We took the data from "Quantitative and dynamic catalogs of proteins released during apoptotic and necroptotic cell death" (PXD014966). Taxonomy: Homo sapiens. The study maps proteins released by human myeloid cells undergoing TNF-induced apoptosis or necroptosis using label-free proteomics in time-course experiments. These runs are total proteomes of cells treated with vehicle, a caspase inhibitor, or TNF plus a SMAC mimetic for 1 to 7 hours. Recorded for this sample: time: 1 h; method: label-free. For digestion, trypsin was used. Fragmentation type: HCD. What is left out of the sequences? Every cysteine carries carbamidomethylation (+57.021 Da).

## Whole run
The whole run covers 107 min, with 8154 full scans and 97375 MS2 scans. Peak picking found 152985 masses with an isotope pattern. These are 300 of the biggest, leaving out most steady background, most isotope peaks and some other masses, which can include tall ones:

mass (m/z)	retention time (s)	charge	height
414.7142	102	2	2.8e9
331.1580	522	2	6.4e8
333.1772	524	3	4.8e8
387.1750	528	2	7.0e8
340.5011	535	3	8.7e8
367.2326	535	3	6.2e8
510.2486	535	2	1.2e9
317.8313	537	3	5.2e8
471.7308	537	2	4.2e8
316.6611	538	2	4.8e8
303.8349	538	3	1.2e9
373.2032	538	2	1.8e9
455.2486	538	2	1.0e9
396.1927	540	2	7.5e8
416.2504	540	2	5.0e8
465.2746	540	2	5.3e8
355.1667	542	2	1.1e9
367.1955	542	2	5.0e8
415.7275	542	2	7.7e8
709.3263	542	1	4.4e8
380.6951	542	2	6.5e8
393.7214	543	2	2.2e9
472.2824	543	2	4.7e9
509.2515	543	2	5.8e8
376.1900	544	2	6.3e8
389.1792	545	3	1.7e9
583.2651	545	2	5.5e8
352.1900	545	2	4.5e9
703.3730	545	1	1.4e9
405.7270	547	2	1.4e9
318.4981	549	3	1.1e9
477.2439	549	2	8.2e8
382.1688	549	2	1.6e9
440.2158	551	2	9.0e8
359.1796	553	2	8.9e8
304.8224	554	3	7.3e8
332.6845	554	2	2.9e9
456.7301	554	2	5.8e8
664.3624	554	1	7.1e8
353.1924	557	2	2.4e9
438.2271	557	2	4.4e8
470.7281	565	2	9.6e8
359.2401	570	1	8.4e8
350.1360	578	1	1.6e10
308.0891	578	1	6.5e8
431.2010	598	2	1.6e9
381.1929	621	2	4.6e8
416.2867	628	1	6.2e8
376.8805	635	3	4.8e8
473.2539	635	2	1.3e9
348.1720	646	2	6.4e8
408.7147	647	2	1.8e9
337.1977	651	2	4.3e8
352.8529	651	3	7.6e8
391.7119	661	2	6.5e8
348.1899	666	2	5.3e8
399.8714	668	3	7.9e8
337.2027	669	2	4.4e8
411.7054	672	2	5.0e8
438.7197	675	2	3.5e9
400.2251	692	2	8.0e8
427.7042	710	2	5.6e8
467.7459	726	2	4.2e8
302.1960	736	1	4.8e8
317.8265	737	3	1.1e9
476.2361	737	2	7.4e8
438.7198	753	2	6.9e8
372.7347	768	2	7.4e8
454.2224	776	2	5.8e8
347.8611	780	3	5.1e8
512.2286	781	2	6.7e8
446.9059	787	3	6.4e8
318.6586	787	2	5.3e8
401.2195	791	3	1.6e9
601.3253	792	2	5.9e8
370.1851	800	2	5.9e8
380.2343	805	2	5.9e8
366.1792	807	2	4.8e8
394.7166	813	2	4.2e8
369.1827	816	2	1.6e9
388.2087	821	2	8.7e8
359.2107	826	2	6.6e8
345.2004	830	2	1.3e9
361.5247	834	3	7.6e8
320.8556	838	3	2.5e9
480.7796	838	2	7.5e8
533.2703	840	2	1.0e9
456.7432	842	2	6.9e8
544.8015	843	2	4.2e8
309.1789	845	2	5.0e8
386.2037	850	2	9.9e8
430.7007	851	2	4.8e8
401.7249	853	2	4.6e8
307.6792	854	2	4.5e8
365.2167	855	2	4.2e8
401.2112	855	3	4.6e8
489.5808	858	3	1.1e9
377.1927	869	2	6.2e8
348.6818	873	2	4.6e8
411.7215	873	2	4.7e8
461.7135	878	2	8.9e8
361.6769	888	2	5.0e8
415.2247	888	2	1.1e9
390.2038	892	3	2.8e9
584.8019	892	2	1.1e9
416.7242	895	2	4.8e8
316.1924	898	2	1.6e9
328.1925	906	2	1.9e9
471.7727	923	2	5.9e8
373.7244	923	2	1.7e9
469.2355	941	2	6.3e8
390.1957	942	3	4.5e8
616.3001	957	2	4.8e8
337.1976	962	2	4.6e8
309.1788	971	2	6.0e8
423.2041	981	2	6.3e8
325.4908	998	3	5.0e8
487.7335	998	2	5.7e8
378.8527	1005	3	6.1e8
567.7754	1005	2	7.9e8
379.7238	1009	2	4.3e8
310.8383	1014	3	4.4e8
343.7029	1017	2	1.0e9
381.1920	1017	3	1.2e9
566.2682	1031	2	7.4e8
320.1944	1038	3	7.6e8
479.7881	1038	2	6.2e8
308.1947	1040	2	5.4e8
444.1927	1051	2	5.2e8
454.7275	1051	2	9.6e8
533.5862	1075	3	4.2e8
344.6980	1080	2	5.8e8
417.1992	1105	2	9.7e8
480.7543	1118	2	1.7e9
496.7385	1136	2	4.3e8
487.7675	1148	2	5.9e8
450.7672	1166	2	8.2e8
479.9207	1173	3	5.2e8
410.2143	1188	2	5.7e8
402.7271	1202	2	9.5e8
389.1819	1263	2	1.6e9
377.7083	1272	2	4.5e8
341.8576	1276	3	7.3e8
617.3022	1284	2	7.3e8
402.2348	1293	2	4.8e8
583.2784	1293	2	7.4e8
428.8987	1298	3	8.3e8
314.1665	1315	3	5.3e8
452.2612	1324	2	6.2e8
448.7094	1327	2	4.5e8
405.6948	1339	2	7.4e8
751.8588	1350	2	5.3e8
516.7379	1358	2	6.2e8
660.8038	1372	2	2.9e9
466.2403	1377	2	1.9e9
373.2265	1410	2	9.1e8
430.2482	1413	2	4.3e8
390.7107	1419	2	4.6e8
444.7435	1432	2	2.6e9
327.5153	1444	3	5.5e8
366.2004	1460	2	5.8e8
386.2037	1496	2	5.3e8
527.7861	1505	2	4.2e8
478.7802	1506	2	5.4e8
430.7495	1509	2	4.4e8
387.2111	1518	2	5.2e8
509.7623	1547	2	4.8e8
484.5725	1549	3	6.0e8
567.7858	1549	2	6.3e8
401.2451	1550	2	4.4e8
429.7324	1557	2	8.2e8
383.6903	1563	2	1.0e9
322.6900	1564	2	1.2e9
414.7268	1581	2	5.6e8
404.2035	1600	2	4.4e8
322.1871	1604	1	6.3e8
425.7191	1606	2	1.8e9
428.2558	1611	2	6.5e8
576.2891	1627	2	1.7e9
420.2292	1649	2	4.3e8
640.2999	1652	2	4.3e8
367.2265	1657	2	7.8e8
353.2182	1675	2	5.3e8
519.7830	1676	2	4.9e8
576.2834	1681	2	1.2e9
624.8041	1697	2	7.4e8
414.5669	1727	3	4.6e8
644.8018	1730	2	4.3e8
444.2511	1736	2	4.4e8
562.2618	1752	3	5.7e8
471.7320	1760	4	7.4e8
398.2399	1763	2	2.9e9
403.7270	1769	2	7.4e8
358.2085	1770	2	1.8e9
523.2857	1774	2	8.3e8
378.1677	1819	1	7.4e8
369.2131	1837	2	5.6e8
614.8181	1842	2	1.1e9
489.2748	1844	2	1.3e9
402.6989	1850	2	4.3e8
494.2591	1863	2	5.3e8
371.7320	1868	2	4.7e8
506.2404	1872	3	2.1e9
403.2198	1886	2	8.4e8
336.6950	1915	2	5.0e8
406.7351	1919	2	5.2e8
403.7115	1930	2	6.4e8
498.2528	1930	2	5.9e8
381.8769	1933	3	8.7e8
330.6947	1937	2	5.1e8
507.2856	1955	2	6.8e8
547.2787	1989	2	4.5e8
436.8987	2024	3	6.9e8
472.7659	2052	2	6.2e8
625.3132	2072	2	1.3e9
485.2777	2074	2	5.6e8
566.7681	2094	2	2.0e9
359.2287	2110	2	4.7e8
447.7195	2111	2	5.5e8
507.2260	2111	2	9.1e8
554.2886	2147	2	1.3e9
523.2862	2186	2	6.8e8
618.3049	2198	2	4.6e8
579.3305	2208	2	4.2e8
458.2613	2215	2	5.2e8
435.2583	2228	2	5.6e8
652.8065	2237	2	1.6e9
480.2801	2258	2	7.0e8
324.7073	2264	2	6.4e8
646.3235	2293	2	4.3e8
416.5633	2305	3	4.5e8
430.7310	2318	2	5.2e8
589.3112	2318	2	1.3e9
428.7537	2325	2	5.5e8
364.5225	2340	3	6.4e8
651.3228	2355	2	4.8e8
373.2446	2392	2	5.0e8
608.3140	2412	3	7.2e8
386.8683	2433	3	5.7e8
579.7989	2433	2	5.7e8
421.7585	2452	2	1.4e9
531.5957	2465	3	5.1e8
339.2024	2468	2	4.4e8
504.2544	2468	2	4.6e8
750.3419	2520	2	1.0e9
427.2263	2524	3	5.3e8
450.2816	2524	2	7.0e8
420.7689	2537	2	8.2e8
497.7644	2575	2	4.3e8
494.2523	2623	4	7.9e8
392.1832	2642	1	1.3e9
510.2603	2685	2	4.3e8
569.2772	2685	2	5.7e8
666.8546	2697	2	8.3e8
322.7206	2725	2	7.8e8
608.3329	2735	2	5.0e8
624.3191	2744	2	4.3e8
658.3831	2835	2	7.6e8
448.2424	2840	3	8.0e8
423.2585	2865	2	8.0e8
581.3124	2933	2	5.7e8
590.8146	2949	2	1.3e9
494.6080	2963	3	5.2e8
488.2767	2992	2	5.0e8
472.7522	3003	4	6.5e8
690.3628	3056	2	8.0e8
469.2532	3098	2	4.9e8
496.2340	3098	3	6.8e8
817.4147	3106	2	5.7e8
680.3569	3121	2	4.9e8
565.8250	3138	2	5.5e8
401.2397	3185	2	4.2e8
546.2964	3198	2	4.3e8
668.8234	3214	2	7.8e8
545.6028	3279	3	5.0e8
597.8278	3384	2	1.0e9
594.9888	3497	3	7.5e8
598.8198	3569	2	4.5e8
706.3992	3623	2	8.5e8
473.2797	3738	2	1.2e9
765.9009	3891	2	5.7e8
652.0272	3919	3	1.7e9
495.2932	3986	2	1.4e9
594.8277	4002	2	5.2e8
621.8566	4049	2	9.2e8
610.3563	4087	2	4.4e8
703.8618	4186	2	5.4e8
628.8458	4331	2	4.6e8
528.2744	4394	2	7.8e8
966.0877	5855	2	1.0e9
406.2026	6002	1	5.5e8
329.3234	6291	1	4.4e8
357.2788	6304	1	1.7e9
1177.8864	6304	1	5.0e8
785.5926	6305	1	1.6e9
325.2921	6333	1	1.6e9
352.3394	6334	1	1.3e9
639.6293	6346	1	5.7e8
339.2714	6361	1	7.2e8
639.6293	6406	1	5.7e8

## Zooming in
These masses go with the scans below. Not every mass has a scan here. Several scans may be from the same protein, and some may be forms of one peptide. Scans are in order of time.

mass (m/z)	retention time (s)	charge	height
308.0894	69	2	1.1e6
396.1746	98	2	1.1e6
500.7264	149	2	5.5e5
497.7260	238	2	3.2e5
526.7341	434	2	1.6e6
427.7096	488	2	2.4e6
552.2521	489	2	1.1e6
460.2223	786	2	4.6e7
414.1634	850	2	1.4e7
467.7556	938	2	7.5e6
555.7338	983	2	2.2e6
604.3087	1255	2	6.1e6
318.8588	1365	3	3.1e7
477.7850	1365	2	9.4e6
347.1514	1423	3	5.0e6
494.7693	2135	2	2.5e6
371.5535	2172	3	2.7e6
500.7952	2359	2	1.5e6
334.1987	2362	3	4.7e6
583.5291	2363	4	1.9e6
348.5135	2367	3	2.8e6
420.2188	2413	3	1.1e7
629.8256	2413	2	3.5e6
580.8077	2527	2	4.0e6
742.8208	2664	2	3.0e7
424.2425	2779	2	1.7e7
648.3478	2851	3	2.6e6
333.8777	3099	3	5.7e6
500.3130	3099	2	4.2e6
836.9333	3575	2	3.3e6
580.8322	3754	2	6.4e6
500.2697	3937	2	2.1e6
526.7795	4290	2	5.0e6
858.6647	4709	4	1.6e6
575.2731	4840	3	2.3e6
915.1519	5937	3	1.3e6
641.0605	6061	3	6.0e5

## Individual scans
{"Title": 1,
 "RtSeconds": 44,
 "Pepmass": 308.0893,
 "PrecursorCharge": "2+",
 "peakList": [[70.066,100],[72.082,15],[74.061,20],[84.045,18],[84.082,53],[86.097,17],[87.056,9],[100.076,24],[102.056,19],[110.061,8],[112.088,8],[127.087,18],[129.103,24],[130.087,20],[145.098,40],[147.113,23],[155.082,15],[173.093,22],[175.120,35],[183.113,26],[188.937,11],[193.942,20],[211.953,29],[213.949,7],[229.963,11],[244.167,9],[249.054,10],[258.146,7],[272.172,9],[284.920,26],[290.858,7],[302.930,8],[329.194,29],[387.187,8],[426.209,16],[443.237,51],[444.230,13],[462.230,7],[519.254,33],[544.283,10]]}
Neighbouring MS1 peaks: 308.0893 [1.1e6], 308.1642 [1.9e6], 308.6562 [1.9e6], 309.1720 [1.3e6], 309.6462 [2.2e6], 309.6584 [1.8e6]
Marked peaks: no assignments
Possible sequences: none found

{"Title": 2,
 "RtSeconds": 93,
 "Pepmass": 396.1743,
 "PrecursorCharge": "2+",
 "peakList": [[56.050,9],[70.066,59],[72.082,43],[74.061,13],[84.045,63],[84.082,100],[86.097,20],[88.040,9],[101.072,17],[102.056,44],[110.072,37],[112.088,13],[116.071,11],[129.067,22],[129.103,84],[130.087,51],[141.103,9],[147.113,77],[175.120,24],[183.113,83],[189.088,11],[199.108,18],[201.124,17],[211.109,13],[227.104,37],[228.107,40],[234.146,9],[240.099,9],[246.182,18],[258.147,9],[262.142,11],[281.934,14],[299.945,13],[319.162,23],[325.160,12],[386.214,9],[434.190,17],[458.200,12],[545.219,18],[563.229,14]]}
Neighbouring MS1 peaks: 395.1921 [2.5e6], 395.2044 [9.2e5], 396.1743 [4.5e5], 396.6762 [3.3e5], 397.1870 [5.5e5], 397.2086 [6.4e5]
Marked peaks: 84.08 = imm K-NH3; 129.10 = y1-H2O; 147.11 = y1; 84.05 = imm E-H2O; 130.09 = y1-NH3; 102.06 = a1; 72.08 = imm V; 319.16 = y3; 545.22 = y5-H2O; 201.12 = a2; 434.19 = y4; 563.23 = y5; 211.11 = b2-H2O; 262.14 = y2; 88.04 = imm D
Possible sequences:
1. EVEDGDK - high
2. DIEDGDK - very low
Another sequence also explains some of the peaks.

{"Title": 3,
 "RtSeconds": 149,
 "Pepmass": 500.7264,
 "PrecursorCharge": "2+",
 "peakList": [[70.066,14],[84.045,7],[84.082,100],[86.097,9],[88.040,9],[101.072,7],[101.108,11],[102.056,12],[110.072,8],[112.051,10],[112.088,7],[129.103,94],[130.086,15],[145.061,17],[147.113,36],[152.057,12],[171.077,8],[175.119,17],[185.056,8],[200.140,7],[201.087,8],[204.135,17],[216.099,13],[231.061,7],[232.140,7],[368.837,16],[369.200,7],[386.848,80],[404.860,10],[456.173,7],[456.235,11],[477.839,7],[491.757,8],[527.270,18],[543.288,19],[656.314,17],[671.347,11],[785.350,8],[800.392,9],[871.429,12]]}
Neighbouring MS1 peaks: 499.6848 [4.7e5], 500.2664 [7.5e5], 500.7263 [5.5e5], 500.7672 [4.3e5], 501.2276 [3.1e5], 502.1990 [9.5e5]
Marked peaks: 527.27 = y5; 656.31 = y6; 145.06 = b2; 175.12 = y1; 216.10 = b3; 102.06 = imm E; 456.24 = y4; 110.07 = imm H; 785.35 = y7; 112.09 = imm R-NH3; 456.17 = b5-H2O; 369.20 = y3; 84.05 = imm E-H2O
Possible sequences:
1. SGAEEASGHR - very high

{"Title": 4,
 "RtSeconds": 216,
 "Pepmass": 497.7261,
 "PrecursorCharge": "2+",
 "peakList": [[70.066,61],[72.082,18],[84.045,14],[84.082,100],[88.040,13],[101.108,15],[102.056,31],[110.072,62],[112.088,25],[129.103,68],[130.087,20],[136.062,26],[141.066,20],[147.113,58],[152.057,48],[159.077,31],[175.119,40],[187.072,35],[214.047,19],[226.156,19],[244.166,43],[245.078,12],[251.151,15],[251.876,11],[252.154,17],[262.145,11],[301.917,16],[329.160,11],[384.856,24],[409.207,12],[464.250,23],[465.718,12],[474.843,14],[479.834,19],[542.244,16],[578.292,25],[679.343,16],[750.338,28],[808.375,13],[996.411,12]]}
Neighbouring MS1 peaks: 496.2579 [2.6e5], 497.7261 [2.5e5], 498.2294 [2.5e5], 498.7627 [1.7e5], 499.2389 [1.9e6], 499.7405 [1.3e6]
Marked peaks: 175.12 = y1; 187.07 = b2; 102.06 = imm E; 159.08 = a2; 112.09 = imm R-NH3; 578.29 = y5; 464.25 = y4; 679.34 = y6; 84.05 = imm E-H2O; 808.38 = y7; 88.04 = imm D
Possible sequences:
1. ADETNTTSR - very high

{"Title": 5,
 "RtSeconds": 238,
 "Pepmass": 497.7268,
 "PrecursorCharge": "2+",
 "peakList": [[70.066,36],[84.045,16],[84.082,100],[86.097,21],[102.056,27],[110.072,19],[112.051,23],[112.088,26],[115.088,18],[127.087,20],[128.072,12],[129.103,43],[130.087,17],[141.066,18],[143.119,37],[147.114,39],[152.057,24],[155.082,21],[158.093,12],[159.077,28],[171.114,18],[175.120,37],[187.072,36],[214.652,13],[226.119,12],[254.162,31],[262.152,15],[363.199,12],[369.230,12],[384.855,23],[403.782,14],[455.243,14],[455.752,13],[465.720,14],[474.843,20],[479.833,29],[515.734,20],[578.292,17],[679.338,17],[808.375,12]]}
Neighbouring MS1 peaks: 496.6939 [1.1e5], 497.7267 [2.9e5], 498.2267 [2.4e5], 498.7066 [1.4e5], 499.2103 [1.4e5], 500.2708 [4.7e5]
The same precursor as scan 4 and at about the same time. The peaks in common include that scan's b2, y1, y5, y6 and y7.
Marked peaks: 175.12 = y1; 187.07 = b2; 159.08 = a2; 102.06 = imm E; 112.09 = imm R-NH3; 679.34 = y6; 578.29 = y5; 84.05 = imm E-H2O; 262.15 = y2; 158.09 = y1-NH3; 363.20 = y3; 808.38 = y7
Possible sequences:
1. ADETNTTSR - very high

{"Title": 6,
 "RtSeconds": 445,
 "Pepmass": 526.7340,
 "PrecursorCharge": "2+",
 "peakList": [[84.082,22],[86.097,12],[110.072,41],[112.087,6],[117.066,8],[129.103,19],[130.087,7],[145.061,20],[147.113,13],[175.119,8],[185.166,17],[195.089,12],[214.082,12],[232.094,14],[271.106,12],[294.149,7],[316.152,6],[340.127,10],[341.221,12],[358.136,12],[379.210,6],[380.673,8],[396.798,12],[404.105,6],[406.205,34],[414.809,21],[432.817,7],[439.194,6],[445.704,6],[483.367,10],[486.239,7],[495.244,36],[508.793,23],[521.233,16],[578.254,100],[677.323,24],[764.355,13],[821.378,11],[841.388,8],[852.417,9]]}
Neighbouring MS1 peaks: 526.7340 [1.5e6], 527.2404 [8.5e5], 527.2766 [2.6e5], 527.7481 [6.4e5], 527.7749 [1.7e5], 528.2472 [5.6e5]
Marked peaks: 578.25 = y6; 406.21 = y4; 677.32 = y7; 145.06 = b2; 521.23 = y5; 232.09 = b3; 764.36 = y8; 358.14 = b5-H2O; 214.08 = b3-H2O; 271.11 = b4-H2O; 821.38 = y9; 117.07 = a2; 175.12 = y1; 112.09 = imm R-NH3; 445.70 = y10-H2O^2
Possible sequences:
1. SGSGSVGN[Deamidated]GSSR - very high

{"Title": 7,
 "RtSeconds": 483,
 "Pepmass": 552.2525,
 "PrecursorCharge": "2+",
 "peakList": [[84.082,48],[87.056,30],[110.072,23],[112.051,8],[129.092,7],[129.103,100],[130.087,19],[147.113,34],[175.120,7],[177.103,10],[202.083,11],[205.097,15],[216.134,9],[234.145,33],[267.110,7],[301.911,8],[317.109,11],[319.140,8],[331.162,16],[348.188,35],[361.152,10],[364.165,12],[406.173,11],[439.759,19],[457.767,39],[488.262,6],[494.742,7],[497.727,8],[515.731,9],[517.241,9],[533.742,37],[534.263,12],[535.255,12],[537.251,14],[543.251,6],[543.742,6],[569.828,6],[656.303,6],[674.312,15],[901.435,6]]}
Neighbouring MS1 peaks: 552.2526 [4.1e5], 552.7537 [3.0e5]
Marked peaks: 129.10 = y1-H2O; 84.08 = imm K-NH3; 147.11 = y1; 87.06 = imm N; 110.07 = imm H; 130.09 = y1-NH3; 674.31 = y6; 537.25 = y5; 317.11 = b3; 494.74 = y9^2; 656.30 = y6-H2O; 543.74 = precursor-NH3^2; 901.44 = y8; 543.25 = precursor-H2O^2
Possible sequences:
1. DSNLHSSTDK - high

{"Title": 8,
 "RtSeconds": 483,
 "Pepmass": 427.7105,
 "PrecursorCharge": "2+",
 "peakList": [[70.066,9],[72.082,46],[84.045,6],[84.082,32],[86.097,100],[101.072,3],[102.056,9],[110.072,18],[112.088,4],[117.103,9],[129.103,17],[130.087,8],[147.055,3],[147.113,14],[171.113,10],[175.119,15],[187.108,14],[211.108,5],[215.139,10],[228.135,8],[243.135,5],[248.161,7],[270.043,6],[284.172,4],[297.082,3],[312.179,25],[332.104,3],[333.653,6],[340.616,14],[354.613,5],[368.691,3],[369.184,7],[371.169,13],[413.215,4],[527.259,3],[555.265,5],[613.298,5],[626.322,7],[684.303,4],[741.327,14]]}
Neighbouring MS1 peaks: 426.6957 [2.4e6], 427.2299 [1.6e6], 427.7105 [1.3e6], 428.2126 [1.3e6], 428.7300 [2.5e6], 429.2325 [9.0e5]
Marked peaks: 86.10 = imm L/I; 312.18 = y2; 110.07 = imm H; 175.12 = y1; 741.33 = y6; 371.17 = y6^2; 171.11 = b2; 102.06 = imm E; 84.05 = imm E-H2O; 333.65 = y5-H2O^2; 555.27 = y4; 112.09 = imm R-NH3; 684.30 = y5; 101.07 = imm Q
Possible sequences:
1. IGEQDHR - very high

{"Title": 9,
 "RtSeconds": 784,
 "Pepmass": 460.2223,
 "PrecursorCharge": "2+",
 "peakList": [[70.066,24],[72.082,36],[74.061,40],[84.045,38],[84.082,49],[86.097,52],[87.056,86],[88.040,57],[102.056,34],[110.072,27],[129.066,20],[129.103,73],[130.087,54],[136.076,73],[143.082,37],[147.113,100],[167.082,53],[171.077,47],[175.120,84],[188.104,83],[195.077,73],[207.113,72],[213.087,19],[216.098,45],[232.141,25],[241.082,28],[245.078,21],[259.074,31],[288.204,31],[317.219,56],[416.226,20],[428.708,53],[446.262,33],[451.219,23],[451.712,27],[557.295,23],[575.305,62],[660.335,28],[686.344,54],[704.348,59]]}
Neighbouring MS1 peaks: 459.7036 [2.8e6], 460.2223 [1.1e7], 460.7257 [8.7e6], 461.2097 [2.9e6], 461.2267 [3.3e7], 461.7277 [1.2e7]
Marked peaks: 147.11 = y1; 87.06 = a1; 188.10 = a2; 129.10 = y1-H2O; 575.31 = y5; 704.35 = y6; 317.22 = y3; 130.09 = y1-NH3; 86.10 = imm L/I; 84.08 = imm K-NH3; 216.10 = b2; 74.06 = imm T; 84.05 = imm E-H2O; 102.06 = imm E; 446.26 = y4; 451.71 = precursor-NH3^2; 557.30 = y5-H2O; 451.22 = precursor-H2O^2
Possible sequences:
1. NTEEEGLK - very high

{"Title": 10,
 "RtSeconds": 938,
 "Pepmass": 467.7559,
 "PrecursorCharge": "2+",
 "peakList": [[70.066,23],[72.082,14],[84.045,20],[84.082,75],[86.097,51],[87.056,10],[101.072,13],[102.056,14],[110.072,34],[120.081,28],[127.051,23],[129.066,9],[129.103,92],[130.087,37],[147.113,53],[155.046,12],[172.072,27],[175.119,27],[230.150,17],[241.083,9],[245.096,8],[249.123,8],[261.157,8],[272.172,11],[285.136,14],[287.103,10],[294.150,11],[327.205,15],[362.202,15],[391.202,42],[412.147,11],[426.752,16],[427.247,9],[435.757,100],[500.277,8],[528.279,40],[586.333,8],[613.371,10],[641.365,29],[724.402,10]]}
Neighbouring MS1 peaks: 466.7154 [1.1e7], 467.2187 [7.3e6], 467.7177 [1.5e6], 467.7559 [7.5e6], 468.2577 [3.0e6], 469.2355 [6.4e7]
Marked peaks: 435.76 = precursor-CH4SO^2; 129.10 = y1-H2O; 84.08 = imm K-NH3; 147.11 = y1; 86.10 = imm L/I; 528.28 = b4; 130.09 = y1-NH3; 641.37 = b5; 84.05 = imm E-H2O; 230.15 = y2-CH4SO; 102.06 = imm E; 294.15 = y2; 724.40 = b6-CH4SO; 613.37 = a5
Possible sequences:
1. RLEEIM[Oxidation]K - low
2. RIEEIM[Oxidation]K - low
3. RLEELM[Oxidation]K - very low
The I/L forms fit the peaks equally well.

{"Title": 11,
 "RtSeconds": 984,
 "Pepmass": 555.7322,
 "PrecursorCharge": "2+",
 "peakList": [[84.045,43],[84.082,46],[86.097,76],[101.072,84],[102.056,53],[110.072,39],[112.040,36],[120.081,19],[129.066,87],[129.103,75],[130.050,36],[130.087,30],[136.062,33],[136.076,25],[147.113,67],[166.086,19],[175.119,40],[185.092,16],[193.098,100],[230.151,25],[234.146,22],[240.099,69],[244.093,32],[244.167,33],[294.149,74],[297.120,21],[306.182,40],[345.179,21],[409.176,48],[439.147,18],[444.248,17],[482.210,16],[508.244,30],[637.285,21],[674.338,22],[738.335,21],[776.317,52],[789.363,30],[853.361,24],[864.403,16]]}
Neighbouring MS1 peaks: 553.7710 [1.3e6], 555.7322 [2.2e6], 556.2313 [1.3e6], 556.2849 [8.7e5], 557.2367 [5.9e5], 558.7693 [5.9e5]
Marked peaks: 101.07 = imm Q; 129.10 = y1-H2O; 294.15 = y2; 240.10 = b2-H2O; 147.11 = y1; 102.06 = a1; 409.18 = y3; 84.08 = imm K-NH3; 84.05 = imm E-H2O; 130.05 = b1; 508.24 = y4; 130.09 = y1-NH3; 789.36 = y7-CH4SO; 230.15 = y2-CH4SO; 853.36 = y7; 674.34 = y6-CH4SO; 738.34 = y6; 637.29 = y5; 345.18 = y3-CH4SO; 444.25 = y4-CH4SO; 482.21 = y8-H2O^2
Possible sequences:
1. [Acetyl]-SQDTEVDM[Oxidation]K - very high

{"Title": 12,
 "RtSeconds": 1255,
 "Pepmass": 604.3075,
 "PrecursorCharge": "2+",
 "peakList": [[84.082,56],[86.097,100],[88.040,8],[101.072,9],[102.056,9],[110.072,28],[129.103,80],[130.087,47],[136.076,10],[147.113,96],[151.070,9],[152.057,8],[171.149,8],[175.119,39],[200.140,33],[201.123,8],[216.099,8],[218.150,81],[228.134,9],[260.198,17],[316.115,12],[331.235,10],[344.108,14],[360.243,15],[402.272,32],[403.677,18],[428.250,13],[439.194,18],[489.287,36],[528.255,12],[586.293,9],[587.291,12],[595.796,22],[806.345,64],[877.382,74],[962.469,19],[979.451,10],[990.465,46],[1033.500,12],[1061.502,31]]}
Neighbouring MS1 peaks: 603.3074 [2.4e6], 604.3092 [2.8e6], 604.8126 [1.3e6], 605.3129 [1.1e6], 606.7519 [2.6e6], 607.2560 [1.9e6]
Marked peaks: 86.10 = imm L/I; 147.11 = y1; 218.15 = y2; 129.10 = y1-H2O; 877.38 = b7; 806.35 = b6; 84.08 = imm K-NH3; 130.09 = y1-NH3; 990.47 = b8; 200.14 = y2-H2O; 402.27 = y4; 1061.50 = b9; 595.80 = precursor-NH3^2; 962.47 = a8; 439.19 = b7^2; 403.68 = b6^2; 528.26 = b4; 136.08 = imm Y; 331.24 = y3; 101.07 = imm Q; 102.06 = imm E; 88.04 = imm D; 201.12 = y2-NH3
Possible sequences:
1. NRQEYDALAK - very high

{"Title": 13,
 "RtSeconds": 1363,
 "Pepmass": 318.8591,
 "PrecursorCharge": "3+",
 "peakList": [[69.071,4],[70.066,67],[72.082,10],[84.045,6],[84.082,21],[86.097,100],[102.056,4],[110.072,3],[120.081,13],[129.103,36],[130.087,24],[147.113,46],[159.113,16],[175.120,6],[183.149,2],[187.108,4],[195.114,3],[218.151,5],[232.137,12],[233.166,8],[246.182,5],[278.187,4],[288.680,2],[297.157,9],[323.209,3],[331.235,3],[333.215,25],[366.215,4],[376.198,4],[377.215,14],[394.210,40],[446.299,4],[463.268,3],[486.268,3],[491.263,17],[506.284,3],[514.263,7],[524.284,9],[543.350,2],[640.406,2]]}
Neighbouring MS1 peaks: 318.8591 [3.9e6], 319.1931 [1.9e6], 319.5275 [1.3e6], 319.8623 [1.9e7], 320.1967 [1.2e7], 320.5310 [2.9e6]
Marked peaks: 86.10 = imm L/I; 70.07 = imm P; 147.11 = y1; 394.21 = b4-H2O; 129.10 = y1-H2O; 333.22 = y3; 130.09 = y1-NH3; 84.08 = imm K-NH3; 491.26 = b5-H2O; 159.11 = internal SV-CO; 72.08 = imm V; 297.16 = b3-H2O; 84.05 = imm E-H2O; 246.18 = y2; 187.11 = internal SV; 102.06 = a1; 446.30 = y4; 323.21 = internal KPP; 195.11 = internal PP; 543.35 = y5; 640.41 = y6
Possible sequences:
1. EGKPPISVK - very high

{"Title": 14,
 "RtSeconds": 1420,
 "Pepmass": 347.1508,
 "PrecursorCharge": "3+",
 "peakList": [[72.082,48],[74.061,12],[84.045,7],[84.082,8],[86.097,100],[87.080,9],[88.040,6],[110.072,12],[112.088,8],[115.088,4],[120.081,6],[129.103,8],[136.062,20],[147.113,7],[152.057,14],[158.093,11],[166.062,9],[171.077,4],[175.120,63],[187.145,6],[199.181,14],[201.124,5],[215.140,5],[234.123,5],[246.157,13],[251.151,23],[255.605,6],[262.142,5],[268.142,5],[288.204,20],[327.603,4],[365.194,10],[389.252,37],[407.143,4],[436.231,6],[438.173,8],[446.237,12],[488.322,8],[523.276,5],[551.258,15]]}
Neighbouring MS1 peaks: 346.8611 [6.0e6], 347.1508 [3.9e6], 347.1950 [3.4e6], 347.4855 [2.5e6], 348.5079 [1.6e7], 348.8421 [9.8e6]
Marked peaks: 86.10 = imm L/I; 175.12 = y1; 199.18 = a2; 246.16 = y2; 446.24 = y4; 158.09 = y1-NH3; 112.09 = imm R-NH3; 84.05 = imm E-H2O; 407.14 = y7^2
Possible sequences:
1. LLADQAEAR and an iron(III) ion in place of three protons (+52.911 Da), position not fixed by the fragments - high

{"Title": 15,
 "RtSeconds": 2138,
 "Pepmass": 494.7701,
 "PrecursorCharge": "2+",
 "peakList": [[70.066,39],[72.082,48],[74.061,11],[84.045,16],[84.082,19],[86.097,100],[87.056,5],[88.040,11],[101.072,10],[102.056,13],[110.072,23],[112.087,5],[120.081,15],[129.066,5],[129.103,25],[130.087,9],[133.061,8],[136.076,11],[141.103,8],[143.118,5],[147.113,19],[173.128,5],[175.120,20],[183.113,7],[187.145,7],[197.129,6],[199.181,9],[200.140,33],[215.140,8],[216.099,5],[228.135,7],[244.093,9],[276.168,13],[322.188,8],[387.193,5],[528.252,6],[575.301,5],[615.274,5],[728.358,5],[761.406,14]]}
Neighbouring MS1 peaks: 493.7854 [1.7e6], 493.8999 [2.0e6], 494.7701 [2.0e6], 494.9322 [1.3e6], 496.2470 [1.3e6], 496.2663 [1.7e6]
Marked peaks: 86.10 = imm L/I; 72.08 = imm V; 200.14 = a2; 129.10 = y1-H2O; 147.11 = y1; 84.08 = imm K-NH3; 84.05 = imm E-H2O; 761.41 = y7; 102.06 = imm E; 130.09 = y1-NH3; 228.14 = b2; 87.06 = a1; 575.30 = y5
Possible sequences:
1. NISVAEVEK - high

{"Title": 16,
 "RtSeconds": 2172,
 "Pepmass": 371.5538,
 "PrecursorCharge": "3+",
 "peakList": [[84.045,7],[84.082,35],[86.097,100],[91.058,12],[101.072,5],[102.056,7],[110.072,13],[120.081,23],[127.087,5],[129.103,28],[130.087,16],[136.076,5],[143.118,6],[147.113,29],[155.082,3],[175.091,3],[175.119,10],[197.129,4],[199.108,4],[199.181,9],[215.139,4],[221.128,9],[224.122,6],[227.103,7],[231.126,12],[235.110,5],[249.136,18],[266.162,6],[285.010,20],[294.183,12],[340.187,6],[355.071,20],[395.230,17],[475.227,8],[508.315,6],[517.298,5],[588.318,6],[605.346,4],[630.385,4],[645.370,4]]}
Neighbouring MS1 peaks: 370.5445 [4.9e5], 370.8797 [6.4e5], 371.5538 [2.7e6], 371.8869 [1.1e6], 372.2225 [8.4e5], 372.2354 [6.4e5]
Marked peaks: 86.10 = imm L/I; 84.08 = imm K-NH3; 147.11 = y1; 129.10 = y1-H2O; 120.08 = imm F; 249.14 = b2-NH3; 395.23 = y3; 130.09 = y1-NH3; 110.07 = imm H; 294.18 = y2; 475.23 = b4-NH3; 84.05 = imm E-H2O; 227.10 = internal PE; 102.06 = imm E; 508.32 = y4; 340.19 = internal PEL; 588.32 = b5-NH3; 266.16 = b2; 199.11 = internal PE-CO; 197.13 = internal IT-H2O; 215.14 = internal IT; 605.35 = b5
Possible sequences:
1. KHPELITFK - very high

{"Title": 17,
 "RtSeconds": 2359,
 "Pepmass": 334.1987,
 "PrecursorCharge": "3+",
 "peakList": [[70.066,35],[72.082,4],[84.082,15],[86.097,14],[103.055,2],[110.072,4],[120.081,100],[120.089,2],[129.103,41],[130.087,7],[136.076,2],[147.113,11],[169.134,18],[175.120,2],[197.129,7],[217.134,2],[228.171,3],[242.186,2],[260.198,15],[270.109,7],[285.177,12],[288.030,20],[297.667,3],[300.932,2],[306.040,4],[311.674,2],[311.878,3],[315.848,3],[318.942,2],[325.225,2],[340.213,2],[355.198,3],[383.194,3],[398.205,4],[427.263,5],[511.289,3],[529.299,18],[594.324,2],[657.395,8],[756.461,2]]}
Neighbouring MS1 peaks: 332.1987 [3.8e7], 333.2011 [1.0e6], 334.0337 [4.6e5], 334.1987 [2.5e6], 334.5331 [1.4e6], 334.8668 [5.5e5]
Marked peaks: 120.08 = imm F; 129.10 = y1-H2O; 70.07 = imm P; 529.30 = y5; 169.13 = internal PV-CO; 84.08 = imm K-NH3; 260.20 = y2; 86.10 = imm L/I; 285.18 = b5^2; 147.11 = y1; 657.40 = y6; 197.13 = internal PV; 270.11 = internal PGD; 130.09 = y1-NH3; 427.26 = y8^2; 72.08 = imm V; 398.21 = internal KPGD; 383.19 = internal PGDL; 228.17 = internal VK; 511.29 = y5-H2O; 594.32 = internal PVKPGD; 756.46 = y7; 217.13 = a2; 325.23 = internal PVK; 242.19 = y2-H2O
Possible sequences:
1. FPVKPGDLK - very high

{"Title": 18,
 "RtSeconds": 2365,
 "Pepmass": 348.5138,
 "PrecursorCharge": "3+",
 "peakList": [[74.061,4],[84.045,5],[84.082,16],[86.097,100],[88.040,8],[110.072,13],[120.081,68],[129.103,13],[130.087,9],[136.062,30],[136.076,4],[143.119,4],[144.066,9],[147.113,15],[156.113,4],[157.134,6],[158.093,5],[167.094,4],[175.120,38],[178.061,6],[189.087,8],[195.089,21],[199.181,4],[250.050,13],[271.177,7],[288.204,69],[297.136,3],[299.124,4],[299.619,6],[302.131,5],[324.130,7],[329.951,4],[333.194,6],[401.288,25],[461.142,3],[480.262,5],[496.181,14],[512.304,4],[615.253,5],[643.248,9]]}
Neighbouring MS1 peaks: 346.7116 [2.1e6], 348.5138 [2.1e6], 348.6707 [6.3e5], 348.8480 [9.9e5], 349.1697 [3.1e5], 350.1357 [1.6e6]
Marked peaks: 86.10 = imm L/I; 288.20 = y2; 120.08 = imm F; 175.12 = y1; 401.29 = y3; 195.09 = b2; 496.18 = b5; 110.07 = imm H; 643.25 = b6; 88.04 = imm D; 271.18 = y2-NH3; 324.13 = b3; 158.09 = y1-NH3; 84.05 = imm E-H2O; 615.25 = a6; 167.09 = a2
Possible sequences:
1. GHEGDFLIR - very high

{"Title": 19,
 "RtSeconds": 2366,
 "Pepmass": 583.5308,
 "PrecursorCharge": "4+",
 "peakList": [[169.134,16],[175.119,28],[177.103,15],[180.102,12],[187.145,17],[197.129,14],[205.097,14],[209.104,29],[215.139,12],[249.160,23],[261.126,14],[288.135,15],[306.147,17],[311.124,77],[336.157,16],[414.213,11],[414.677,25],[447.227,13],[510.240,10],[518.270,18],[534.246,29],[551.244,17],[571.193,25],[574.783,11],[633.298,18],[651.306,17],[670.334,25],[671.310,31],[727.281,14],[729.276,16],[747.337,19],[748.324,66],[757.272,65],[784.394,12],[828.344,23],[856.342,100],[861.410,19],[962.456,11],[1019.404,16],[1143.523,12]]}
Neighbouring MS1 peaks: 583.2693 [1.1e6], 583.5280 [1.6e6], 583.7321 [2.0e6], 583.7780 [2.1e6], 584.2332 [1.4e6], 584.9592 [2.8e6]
Marked peaks: 671.31 = y5; 534.25 = y4; 175.12 = y1; 670.33 = y11^2; 249.16 = a2; 336.16 = y5^2; 447.23 = y11^3; 784.39 = y6; 1143.52 = y9; 414.21 = b3
Possible sequences:
1. YLHAPDHGTPVEETLHACQR - high

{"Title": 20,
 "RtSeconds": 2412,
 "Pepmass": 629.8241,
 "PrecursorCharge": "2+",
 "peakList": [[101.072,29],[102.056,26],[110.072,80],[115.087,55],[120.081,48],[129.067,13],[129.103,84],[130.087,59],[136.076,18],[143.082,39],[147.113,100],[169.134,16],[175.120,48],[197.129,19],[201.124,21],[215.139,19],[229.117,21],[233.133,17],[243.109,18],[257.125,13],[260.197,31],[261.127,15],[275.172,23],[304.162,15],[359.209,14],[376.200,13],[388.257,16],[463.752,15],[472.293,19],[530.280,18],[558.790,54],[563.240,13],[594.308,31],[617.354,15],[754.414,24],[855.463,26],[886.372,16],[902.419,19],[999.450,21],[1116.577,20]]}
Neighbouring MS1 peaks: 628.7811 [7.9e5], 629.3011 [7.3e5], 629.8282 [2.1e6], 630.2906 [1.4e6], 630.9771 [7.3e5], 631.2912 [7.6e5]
Marked peaks: 147.11 = y1; 129.10 = y1-H2O; 110.07 = imm H; 130.09 = y1-NH3; 115.09 = a2; 558.79 = y10^2; 120.08 = imm F; 143.08 = b2; 260.20 = y2; 594.31 = y11^2; 101.07 = internal AG-CO; 855.46 = y7; 102.06 = imm E; 754.41 = y6; 999.45 = b10; 1116.58 = y10; 530.28 = y9^2; 886.37 = b9; 617.35 = y5; 257.13 = b4; 129.07 = internal AG
Possible sequences:
1. AAGGFTHDELLK - very high

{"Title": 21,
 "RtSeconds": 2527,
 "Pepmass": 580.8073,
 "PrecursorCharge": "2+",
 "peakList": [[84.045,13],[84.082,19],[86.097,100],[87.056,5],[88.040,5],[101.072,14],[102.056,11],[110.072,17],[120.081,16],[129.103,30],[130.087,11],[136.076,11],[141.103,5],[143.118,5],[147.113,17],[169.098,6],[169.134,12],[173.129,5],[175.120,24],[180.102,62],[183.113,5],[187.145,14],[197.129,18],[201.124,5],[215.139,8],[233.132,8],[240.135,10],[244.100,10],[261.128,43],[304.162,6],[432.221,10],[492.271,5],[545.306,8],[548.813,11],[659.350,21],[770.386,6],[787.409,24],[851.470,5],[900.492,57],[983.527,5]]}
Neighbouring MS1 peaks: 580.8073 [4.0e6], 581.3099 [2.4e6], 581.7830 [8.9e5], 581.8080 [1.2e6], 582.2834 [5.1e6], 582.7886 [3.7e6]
Marked peaks: 86.10 = imm L/I; 900.49 = y7; 261.13 = b2; 787.41 = y6; 175.12 = y1; 659.35 = y5; 197.13 = b2-CH4SO; 101.07 = imm Q; 84.05 = imm E-H2O; 102.06 = imm E; 548.81 = precursor-CH4SO^2; 432.22 = y3; 233.13 = a2; 545.31 = y4; 304.16 = y2; 770.39 = y6-NH3; 983.53 = y8-CH4SO; 87.06 = imm N
Possible sequences:
1. IM[Oxidation]LQNLQER - very high

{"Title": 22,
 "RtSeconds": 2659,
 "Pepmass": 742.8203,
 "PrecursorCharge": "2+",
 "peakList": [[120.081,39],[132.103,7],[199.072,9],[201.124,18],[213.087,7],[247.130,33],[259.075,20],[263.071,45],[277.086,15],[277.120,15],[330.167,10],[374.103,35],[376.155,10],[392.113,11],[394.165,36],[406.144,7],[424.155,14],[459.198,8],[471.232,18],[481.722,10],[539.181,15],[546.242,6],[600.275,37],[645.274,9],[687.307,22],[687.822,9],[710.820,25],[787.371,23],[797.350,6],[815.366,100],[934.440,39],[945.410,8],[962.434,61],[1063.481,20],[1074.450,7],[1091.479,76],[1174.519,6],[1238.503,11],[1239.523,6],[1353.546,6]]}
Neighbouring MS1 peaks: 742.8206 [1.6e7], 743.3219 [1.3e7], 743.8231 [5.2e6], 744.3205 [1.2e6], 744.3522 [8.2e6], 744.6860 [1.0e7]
Marked peaks: 815.37 = b8; 1091.48 = b10; 962.43 = b9; 263.07 = internal M[Oxidation]D; 120.08 = imm F; 934.44 = a9; 600.28 = b6; 394.17 = y3; 374.10 = internal EM[Oxidation]D-H2O; 247.13 = y2; 710.82 = precursor-CH4SO^2; 787.37 = a8; 687.31 = b7; 259.08 = internal EM[Oxidation]-H2O; 1063.48 = a10; 471.23 = b5; 539.18 = internal FEM[Oxidation]D; 277.12 = internal FE; 277.09 = internal EM[Oxidation]; 424.16 = internal FEM[Oxidation]; 1238.50 = b11; 392.11 = internal EM[Oxidation]D; 330.17 = y3-CH4SO; 376.16 = y3-H2O; 481.72 = b9^2; 945.41 = b9-NH3; 1074.45 = b10-NH3; 406.14 = internal FEM[Oxidation]-H2O; 132.10 = y1; 1353.55 = b12; 546.24 = b10^2; 1174.52 = b11-CH4SO; 797.35 = b8-H2O
Possible sequences:
1. RAGGEESQFEM[Oxidation]DI - very high

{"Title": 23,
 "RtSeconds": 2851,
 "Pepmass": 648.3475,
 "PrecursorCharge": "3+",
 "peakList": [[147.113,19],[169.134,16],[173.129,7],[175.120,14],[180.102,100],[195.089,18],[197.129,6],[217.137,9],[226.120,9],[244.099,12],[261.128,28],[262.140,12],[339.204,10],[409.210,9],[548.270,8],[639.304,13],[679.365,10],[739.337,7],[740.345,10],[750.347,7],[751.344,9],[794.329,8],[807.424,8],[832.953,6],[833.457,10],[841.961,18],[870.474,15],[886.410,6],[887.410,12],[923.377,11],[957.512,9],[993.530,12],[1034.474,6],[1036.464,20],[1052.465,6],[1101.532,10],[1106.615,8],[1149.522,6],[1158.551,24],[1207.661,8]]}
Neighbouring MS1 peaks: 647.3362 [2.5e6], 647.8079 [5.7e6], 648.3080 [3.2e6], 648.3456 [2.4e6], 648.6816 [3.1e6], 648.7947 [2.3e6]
Marked peaks: 261.13 = b2; 147.11 = y1; 841.96 = y16^2; 993.53 = y10; 679.37 = y7; 833.46 = y16-H2O^2 iso1; 339.20 = internal PIQ; 807.42 = y8; 1106.62 = y11; 1207.66 = y12; 197.13 = b2-CH4SO; 832.95 = y16-H2O^2
Possible sequences:
1. IM[Oxidation]PIQHTLSVQSASSTVK - high

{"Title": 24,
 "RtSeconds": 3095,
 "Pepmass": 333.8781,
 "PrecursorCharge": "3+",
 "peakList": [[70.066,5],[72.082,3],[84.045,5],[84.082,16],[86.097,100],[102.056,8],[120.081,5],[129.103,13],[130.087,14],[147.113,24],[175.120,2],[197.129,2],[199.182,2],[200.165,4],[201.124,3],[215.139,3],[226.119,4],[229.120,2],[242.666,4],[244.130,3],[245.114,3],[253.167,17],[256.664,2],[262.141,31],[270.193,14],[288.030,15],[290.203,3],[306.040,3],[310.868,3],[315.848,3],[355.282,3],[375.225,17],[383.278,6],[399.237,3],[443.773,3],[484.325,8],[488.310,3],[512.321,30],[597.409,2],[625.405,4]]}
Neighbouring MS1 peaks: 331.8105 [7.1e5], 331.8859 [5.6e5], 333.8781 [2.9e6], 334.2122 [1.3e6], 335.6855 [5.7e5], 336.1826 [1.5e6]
Marked peaks: 86.10 = imm L/I; 262.14 = y2; 512.32 = b4; 147.11 = y1; 375.23 = y3; 253.17 = b2-NH3; 84.08 = imm K-NH3; 130.09 = y1-NH3; 270.19 = b2; 129.10 = y1-H2O; 484.33 = a4; 102.06 = imm E; 383.28 = b3; 84.05 = imm E-H2O; 625.41 = b5; 488.31 = y4; 245.11 = y2-NH3; 399.24 = internal RLE; 443.77 = y7^2; 244.13 = y2-H2O; 355.28 = a3; 201.12 = internal ID-CO; 256.66 = b4^2; 229.12 = internal ID; 597.41 = a5
Possible sequences:
1. LRLEIIDK - very high

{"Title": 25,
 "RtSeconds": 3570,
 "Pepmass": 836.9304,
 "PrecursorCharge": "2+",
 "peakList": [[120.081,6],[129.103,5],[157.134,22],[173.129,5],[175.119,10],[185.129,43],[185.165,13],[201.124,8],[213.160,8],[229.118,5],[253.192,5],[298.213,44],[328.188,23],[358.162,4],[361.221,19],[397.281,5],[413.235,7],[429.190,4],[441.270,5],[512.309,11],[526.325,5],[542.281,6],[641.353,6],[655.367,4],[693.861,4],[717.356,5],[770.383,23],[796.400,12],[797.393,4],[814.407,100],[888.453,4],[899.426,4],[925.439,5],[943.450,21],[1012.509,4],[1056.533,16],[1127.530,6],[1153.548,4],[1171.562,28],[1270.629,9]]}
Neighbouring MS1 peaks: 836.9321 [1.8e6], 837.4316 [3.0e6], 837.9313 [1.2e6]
Marked peaks: 770.38 = y7-NH3; 1270.63 = y12-H2O; 201.12 = b2; 173.13 = a2; 129.10 = y1-H2O; 888.45 = y8
Possible sequences:
1. SLSPEGTLTVEAPM[Oxidation]PK - low

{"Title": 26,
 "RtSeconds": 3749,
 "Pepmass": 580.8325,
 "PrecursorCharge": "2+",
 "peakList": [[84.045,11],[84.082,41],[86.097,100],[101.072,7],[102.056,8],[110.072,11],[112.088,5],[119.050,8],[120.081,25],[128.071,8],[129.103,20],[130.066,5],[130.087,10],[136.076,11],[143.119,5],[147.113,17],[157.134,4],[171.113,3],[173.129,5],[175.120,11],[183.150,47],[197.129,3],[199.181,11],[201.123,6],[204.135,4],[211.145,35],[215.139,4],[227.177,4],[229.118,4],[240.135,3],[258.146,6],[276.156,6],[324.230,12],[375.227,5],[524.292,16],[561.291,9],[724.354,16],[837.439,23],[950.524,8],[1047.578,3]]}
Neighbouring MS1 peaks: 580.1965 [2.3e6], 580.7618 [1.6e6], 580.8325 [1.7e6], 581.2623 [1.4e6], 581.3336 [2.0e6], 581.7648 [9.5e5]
Marked peaks: 86.10 = imm L/I; 183.15 = a2; 84.08 = imm K-NH3; 211.15 = b2; 837.44 = y7; 129.10 = y1-H2O; 147.11 = y1; 524.29 = y9^2; 724.35 = y6; 324.23 = b3; 136.08 = imm Y; 199.18 = internal IL-CO; 84.05 = imm E-H2O; 130.09 = y1-NH3; 561.29 = y5; 102.06 = imm E; 950.52 = y8; 201.12 = internal EV-CO; 276.16 = y2; 258.15 = y2-H2O; 375.23 = y3; 227.18 = internal IL; 229.12 = internal EV; 1047.58 = y9
Possible sequences:
1. IPILYGEVEK - very high

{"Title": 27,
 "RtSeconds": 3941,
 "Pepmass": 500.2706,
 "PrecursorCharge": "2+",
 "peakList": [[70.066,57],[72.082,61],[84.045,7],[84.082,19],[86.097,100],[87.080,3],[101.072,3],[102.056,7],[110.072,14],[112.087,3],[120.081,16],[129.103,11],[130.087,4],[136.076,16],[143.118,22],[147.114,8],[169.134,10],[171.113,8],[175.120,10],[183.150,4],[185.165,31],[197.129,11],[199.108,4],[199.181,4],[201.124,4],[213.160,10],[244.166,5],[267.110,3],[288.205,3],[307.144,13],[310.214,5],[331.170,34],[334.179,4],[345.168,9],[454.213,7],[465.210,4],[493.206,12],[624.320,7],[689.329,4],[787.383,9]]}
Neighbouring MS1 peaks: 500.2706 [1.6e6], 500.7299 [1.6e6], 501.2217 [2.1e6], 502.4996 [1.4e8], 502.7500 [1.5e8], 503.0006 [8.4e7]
Marked peaks: 86.10 = imm L/I; 72.08 = imm V; 185.17 = a2; 143.12 = internal GL-CO; 84.08 = imm K-NH3; 136.08 = imm Y; 120.08 = imm F; 307.14 = y2; 129.10 = y1-H2O; 213.16 = b2; 787.38 = y6; 147.11 = y1; 171.11 = internal GL; 624.32 = y5; 454.21 = y3; 130.09 = y1-NH3; 334.18 = internal LYG
Possible sequences:
1. VLYGLFCK - very high

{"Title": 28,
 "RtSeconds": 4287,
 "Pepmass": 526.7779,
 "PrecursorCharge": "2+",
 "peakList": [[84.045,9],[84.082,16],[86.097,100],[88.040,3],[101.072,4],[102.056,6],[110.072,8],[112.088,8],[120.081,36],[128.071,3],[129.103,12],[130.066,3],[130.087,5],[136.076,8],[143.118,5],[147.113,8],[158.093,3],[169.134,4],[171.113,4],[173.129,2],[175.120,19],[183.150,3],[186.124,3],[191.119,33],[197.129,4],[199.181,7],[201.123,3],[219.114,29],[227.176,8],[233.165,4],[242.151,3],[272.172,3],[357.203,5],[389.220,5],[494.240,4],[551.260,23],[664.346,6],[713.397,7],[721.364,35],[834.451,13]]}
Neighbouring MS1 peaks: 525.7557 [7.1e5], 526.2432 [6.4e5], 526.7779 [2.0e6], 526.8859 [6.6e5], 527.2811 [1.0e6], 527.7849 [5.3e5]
Marked peaks: 86.10 = imm L/I; 120.08 = imm F; 721.36 = y7; 191.12 = a2; 219.11 = b2; 551.26 = y5; 175.12 = y1; 834.45 = y8; 112.09 = imm R-NH3; 664.35 = y6; 389.22 = b4; 143.12 = internal IG-CO; 171.11 = internal IG; 494.24 = y4; 158.09 = y1-NH3; 88.04 = imm D
Possible sequences:
1. AFIGIGFGDR - very high

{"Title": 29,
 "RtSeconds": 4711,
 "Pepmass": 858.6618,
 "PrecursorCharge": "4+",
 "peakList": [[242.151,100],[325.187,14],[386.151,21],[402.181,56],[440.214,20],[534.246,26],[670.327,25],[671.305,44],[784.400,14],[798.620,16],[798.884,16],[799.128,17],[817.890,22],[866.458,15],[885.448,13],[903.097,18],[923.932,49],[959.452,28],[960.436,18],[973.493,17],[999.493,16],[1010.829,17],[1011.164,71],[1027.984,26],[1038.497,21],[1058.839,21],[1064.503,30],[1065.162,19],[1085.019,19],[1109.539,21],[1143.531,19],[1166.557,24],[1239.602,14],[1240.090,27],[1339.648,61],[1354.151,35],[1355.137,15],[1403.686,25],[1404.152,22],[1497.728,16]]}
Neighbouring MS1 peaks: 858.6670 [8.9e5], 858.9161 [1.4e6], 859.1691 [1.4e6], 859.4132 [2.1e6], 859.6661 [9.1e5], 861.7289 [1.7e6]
Against scan 19, the neutral mass is about 1100.52 Da heavier. Recurring here: that scan's y4, y5, y6, y9 and y11^2.
Marked peaks: 242.15 = b2; 1339.65 = y11; 402.18 = b3; 923.93 = y16^2; 671.31 = y5; 959.45 = y17^2; 1027.98 = y18^2; 534.25 = y4; 670.33 = y11^2; 817.89 = y14^2; 386.15 = internal QCP; 1038.50 = b18-NH3^2; 440.21 = internal PQVD; 1143.53 = y9; 1010.83 = y26^3; 1497.73 = y13; 1239.60 = y21^2; 325.19 = internal PQV; 784.40 = y6; 885.45 = y7
Possible sequences:
1. LQCPQVDLFYLHAPDHGTPVEETLHACQR - very high

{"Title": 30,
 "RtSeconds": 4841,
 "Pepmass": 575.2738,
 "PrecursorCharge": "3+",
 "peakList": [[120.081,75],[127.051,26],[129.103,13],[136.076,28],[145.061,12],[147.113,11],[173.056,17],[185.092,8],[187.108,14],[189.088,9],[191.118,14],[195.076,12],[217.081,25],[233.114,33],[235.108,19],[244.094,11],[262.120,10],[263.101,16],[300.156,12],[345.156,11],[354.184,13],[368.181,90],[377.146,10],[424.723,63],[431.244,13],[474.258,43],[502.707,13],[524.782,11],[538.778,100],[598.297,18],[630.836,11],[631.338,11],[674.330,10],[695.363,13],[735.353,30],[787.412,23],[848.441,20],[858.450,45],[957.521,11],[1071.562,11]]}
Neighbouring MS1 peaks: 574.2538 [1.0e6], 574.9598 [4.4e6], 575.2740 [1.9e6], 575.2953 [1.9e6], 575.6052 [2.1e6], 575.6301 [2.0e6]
Marked peaks: 120.08 = imm F; 858.45 = y7; 787.41 = y6; 173.06 = b2; 129.10 = y1-H2O; 431.24 = y3; 145.06 = a2; 1071.56 = y9; 147.11 = y1; 957.52 = y8; 244.09 = b3; 377.15 = internal DFN; 674.33 = y5
Possible sequences:
1. GDAFDFNVALQDHFK - very high

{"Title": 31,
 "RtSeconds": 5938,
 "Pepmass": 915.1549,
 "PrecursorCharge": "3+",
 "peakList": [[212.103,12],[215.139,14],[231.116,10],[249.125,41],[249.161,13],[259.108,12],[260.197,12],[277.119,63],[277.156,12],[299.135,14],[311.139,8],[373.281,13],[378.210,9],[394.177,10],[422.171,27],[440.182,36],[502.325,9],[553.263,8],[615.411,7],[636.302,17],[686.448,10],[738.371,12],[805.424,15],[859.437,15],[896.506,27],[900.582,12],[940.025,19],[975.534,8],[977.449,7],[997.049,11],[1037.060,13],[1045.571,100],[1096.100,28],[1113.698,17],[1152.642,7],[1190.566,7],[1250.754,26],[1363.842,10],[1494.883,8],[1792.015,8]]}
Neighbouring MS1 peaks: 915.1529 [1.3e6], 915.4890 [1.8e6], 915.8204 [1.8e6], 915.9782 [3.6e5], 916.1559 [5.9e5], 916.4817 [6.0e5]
Marked peaks: 1045.57 = y19^2; 277.12 = b2; 249.13 = a2; 440.18 = b3; 1096.10 = y20^2; 896.51 = y16^2; 422.17 = b3-H2O; 1250.75 = y11; 940.03 = y17^2; 636.30 = b5-H2O; 1113.70 = y10; 215.14 = internal LT; 299.14 = internal PNS; 373.28 = y3; 249.16 = internal YL-CO; 1037.06 = y19-NH3^2; 900.58 = y8; 259.11 = b2-H2O; 212.10 = internal PN; 260.20 = y2; 277.16 = internal YL; 997.05 = y18^2; 1363.84 = y12; 686.45 = y6; 502.33 = y4; 1494.88 = y13; 1792.02 = y16; 553.26 = b4; 311.14 = internal FY; 1152.64 = y21^2; 615.41 = y5
Possible sequences:
1. EFYLTPNSPAEMLHNVTLALELLK - very high

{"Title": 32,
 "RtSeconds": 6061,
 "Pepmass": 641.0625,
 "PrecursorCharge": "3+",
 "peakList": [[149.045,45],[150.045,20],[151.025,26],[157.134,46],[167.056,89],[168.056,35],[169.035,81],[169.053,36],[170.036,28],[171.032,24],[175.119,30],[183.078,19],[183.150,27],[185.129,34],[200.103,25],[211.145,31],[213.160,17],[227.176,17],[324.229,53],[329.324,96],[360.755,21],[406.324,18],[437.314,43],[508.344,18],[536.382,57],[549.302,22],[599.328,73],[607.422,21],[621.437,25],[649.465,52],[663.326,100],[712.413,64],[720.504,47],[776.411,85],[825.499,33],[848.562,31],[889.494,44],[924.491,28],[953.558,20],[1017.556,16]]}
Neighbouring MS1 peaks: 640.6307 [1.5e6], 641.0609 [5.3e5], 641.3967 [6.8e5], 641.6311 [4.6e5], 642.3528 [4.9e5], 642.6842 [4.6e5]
Marked peaks: 663.33 = y5; 776.41 = y6; 599.33 = y5-CH4SO; 712.41 = y6-CH4SO; 536.38 = internal PLLLV; 324.23 = internal PLL; 649.47 = internal PLLLVL; 720.50 = b7; 157.13 = a2; 889.49 = y7; 437.31 = internal PLLL; 185.13 = b2; 825.50 = y7-CH4SO; 175.12 = y1; 621.44 = b6; 953.56 = y8-CH4SO; 1017.56 = y8
Possible sequences:
1. LAPLLLVLAQLINM[Oxidation]NLR - very high

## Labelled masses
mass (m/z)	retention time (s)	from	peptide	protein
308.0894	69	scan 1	unknown	-
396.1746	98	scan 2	EVEDGDK	CUL4A
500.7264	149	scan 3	SGAEEASGHR	NOM1
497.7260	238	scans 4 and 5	ADETNTTSR	MAP7D3
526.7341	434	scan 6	SGSGSVGN[Deamidated]GSSR	BCLAF1
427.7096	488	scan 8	IGEQDHR	BNIP2
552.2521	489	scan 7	DSNLHSSTDK	MAP7D3
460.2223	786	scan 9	NTEEEGLK	BCLAF1
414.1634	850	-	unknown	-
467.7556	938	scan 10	RLEEIM[Oxidation]K (I or L uncertain)	MAP7D3 (or a close relative)
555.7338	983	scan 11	[Acetyl]-SQDTEVDM[Oxidation]K	SLC3A2
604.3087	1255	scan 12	NRQEYDALAK	THOC7
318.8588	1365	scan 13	EGKPPISVK	AP1M1
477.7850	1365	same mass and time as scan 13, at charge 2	EGKPPISVK	AP1M1
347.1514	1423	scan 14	LLADQAEAR with an iron(III) ion in place of three protons (+52.911 Da) (unlocalised)	RPL19
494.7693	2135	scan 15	NISVAEVEK	MTR
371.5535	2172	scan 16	KHPELITFK	TBC1D23
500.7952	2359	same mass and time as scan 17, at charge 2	FPVKPGDLK	CUL4A
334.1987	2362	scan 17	FPVKPGDLK	CUL4A
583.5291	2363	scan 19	YLHAPDHGTPVEETLHACQR	AKR7A2
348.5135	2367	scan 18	GHEGDFLIR	NCK1
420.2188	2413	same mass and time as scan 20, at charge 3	AAGGFTHDELLK	RRP1
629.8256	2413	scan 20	AAGGFTHDELLK	RRP1
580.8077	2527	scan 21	IM[Oxidation]LQNLQER	MAP7D3
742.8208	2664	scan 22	RAGGEESQFEM[Oxidation]DI	EIF4EBP1
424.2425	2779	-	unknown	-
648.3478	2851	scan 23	IM[Oxidation]PIQHTLSVQSASSTVK	MAP7D3
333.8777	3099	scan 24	LRLEIIDK	CLPB
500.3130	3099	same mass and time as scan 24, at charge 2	LRLEIIDK	CLPB
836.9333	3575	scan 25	SLSPEGTLTVEAPM[Oxidation]PK (only a guess)	HSPB1, if the peptide is right
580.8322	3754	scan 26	IPILYGEVEK	MAT2B
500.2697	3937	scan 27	VLYGLFCK	PARVG
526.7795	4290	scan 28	AFIGIGFGDR	NECAP2
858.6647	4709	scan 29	LQCPQVDLFYLHAPDHGTPVEETLHACQR	AKR7A2
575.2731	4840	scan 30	GDAFDFNVALQDHFK	NECAP2
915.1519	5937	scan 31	EFYLTPNSPAEMLHNVTLALELLK	PARVG
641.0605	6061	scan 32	LAPLLLVLAQLINM[Oxidation]NLR	UGGT1

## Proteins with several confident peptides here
- Scans 2 and 17: 2 peptides of Cullin-4A (CUL4A, Q13619). These scans cover residues 647-653 and 725-733 of its 759 residues.
- Scans 4, 5, 7, 10, 21 and 23: 5 peptides of MAP7 domain-containing protein 3 (MAP7D3, Q8IWC1). These scans cover residues 228-237, 542-559, 700-708, 714-720 and 845-853 of its 876 residues. 1 of the peptides could also come from a close relative.
- Scans 6 and 9: 2 peptides of Bcl-2-associated transcription factor 1 (BCLAF1, Q9NYF8). These scans cover residues 272-283 and 430-437 of its 920 residues.
- Scans 19 and 29: 2 peptides of Aflatoxin B1 aldehyde reductase member 2 (AKR7A2, O43488). These scans cover residues 130-158 of its 359 residues.
- Scans 27 and 31: 2 peptides of Gamma-parvin (PARVG, Q9HBI0). These scans cover residues 260-283 and 308-315 of its 331 residues.
- Scans 28 and 30: 2 peptides of Adaptin ear-binding coat-associated protein 2 (NECAP2, Q9NVZ3). These scans cover residues 103-127 of its 263 residues.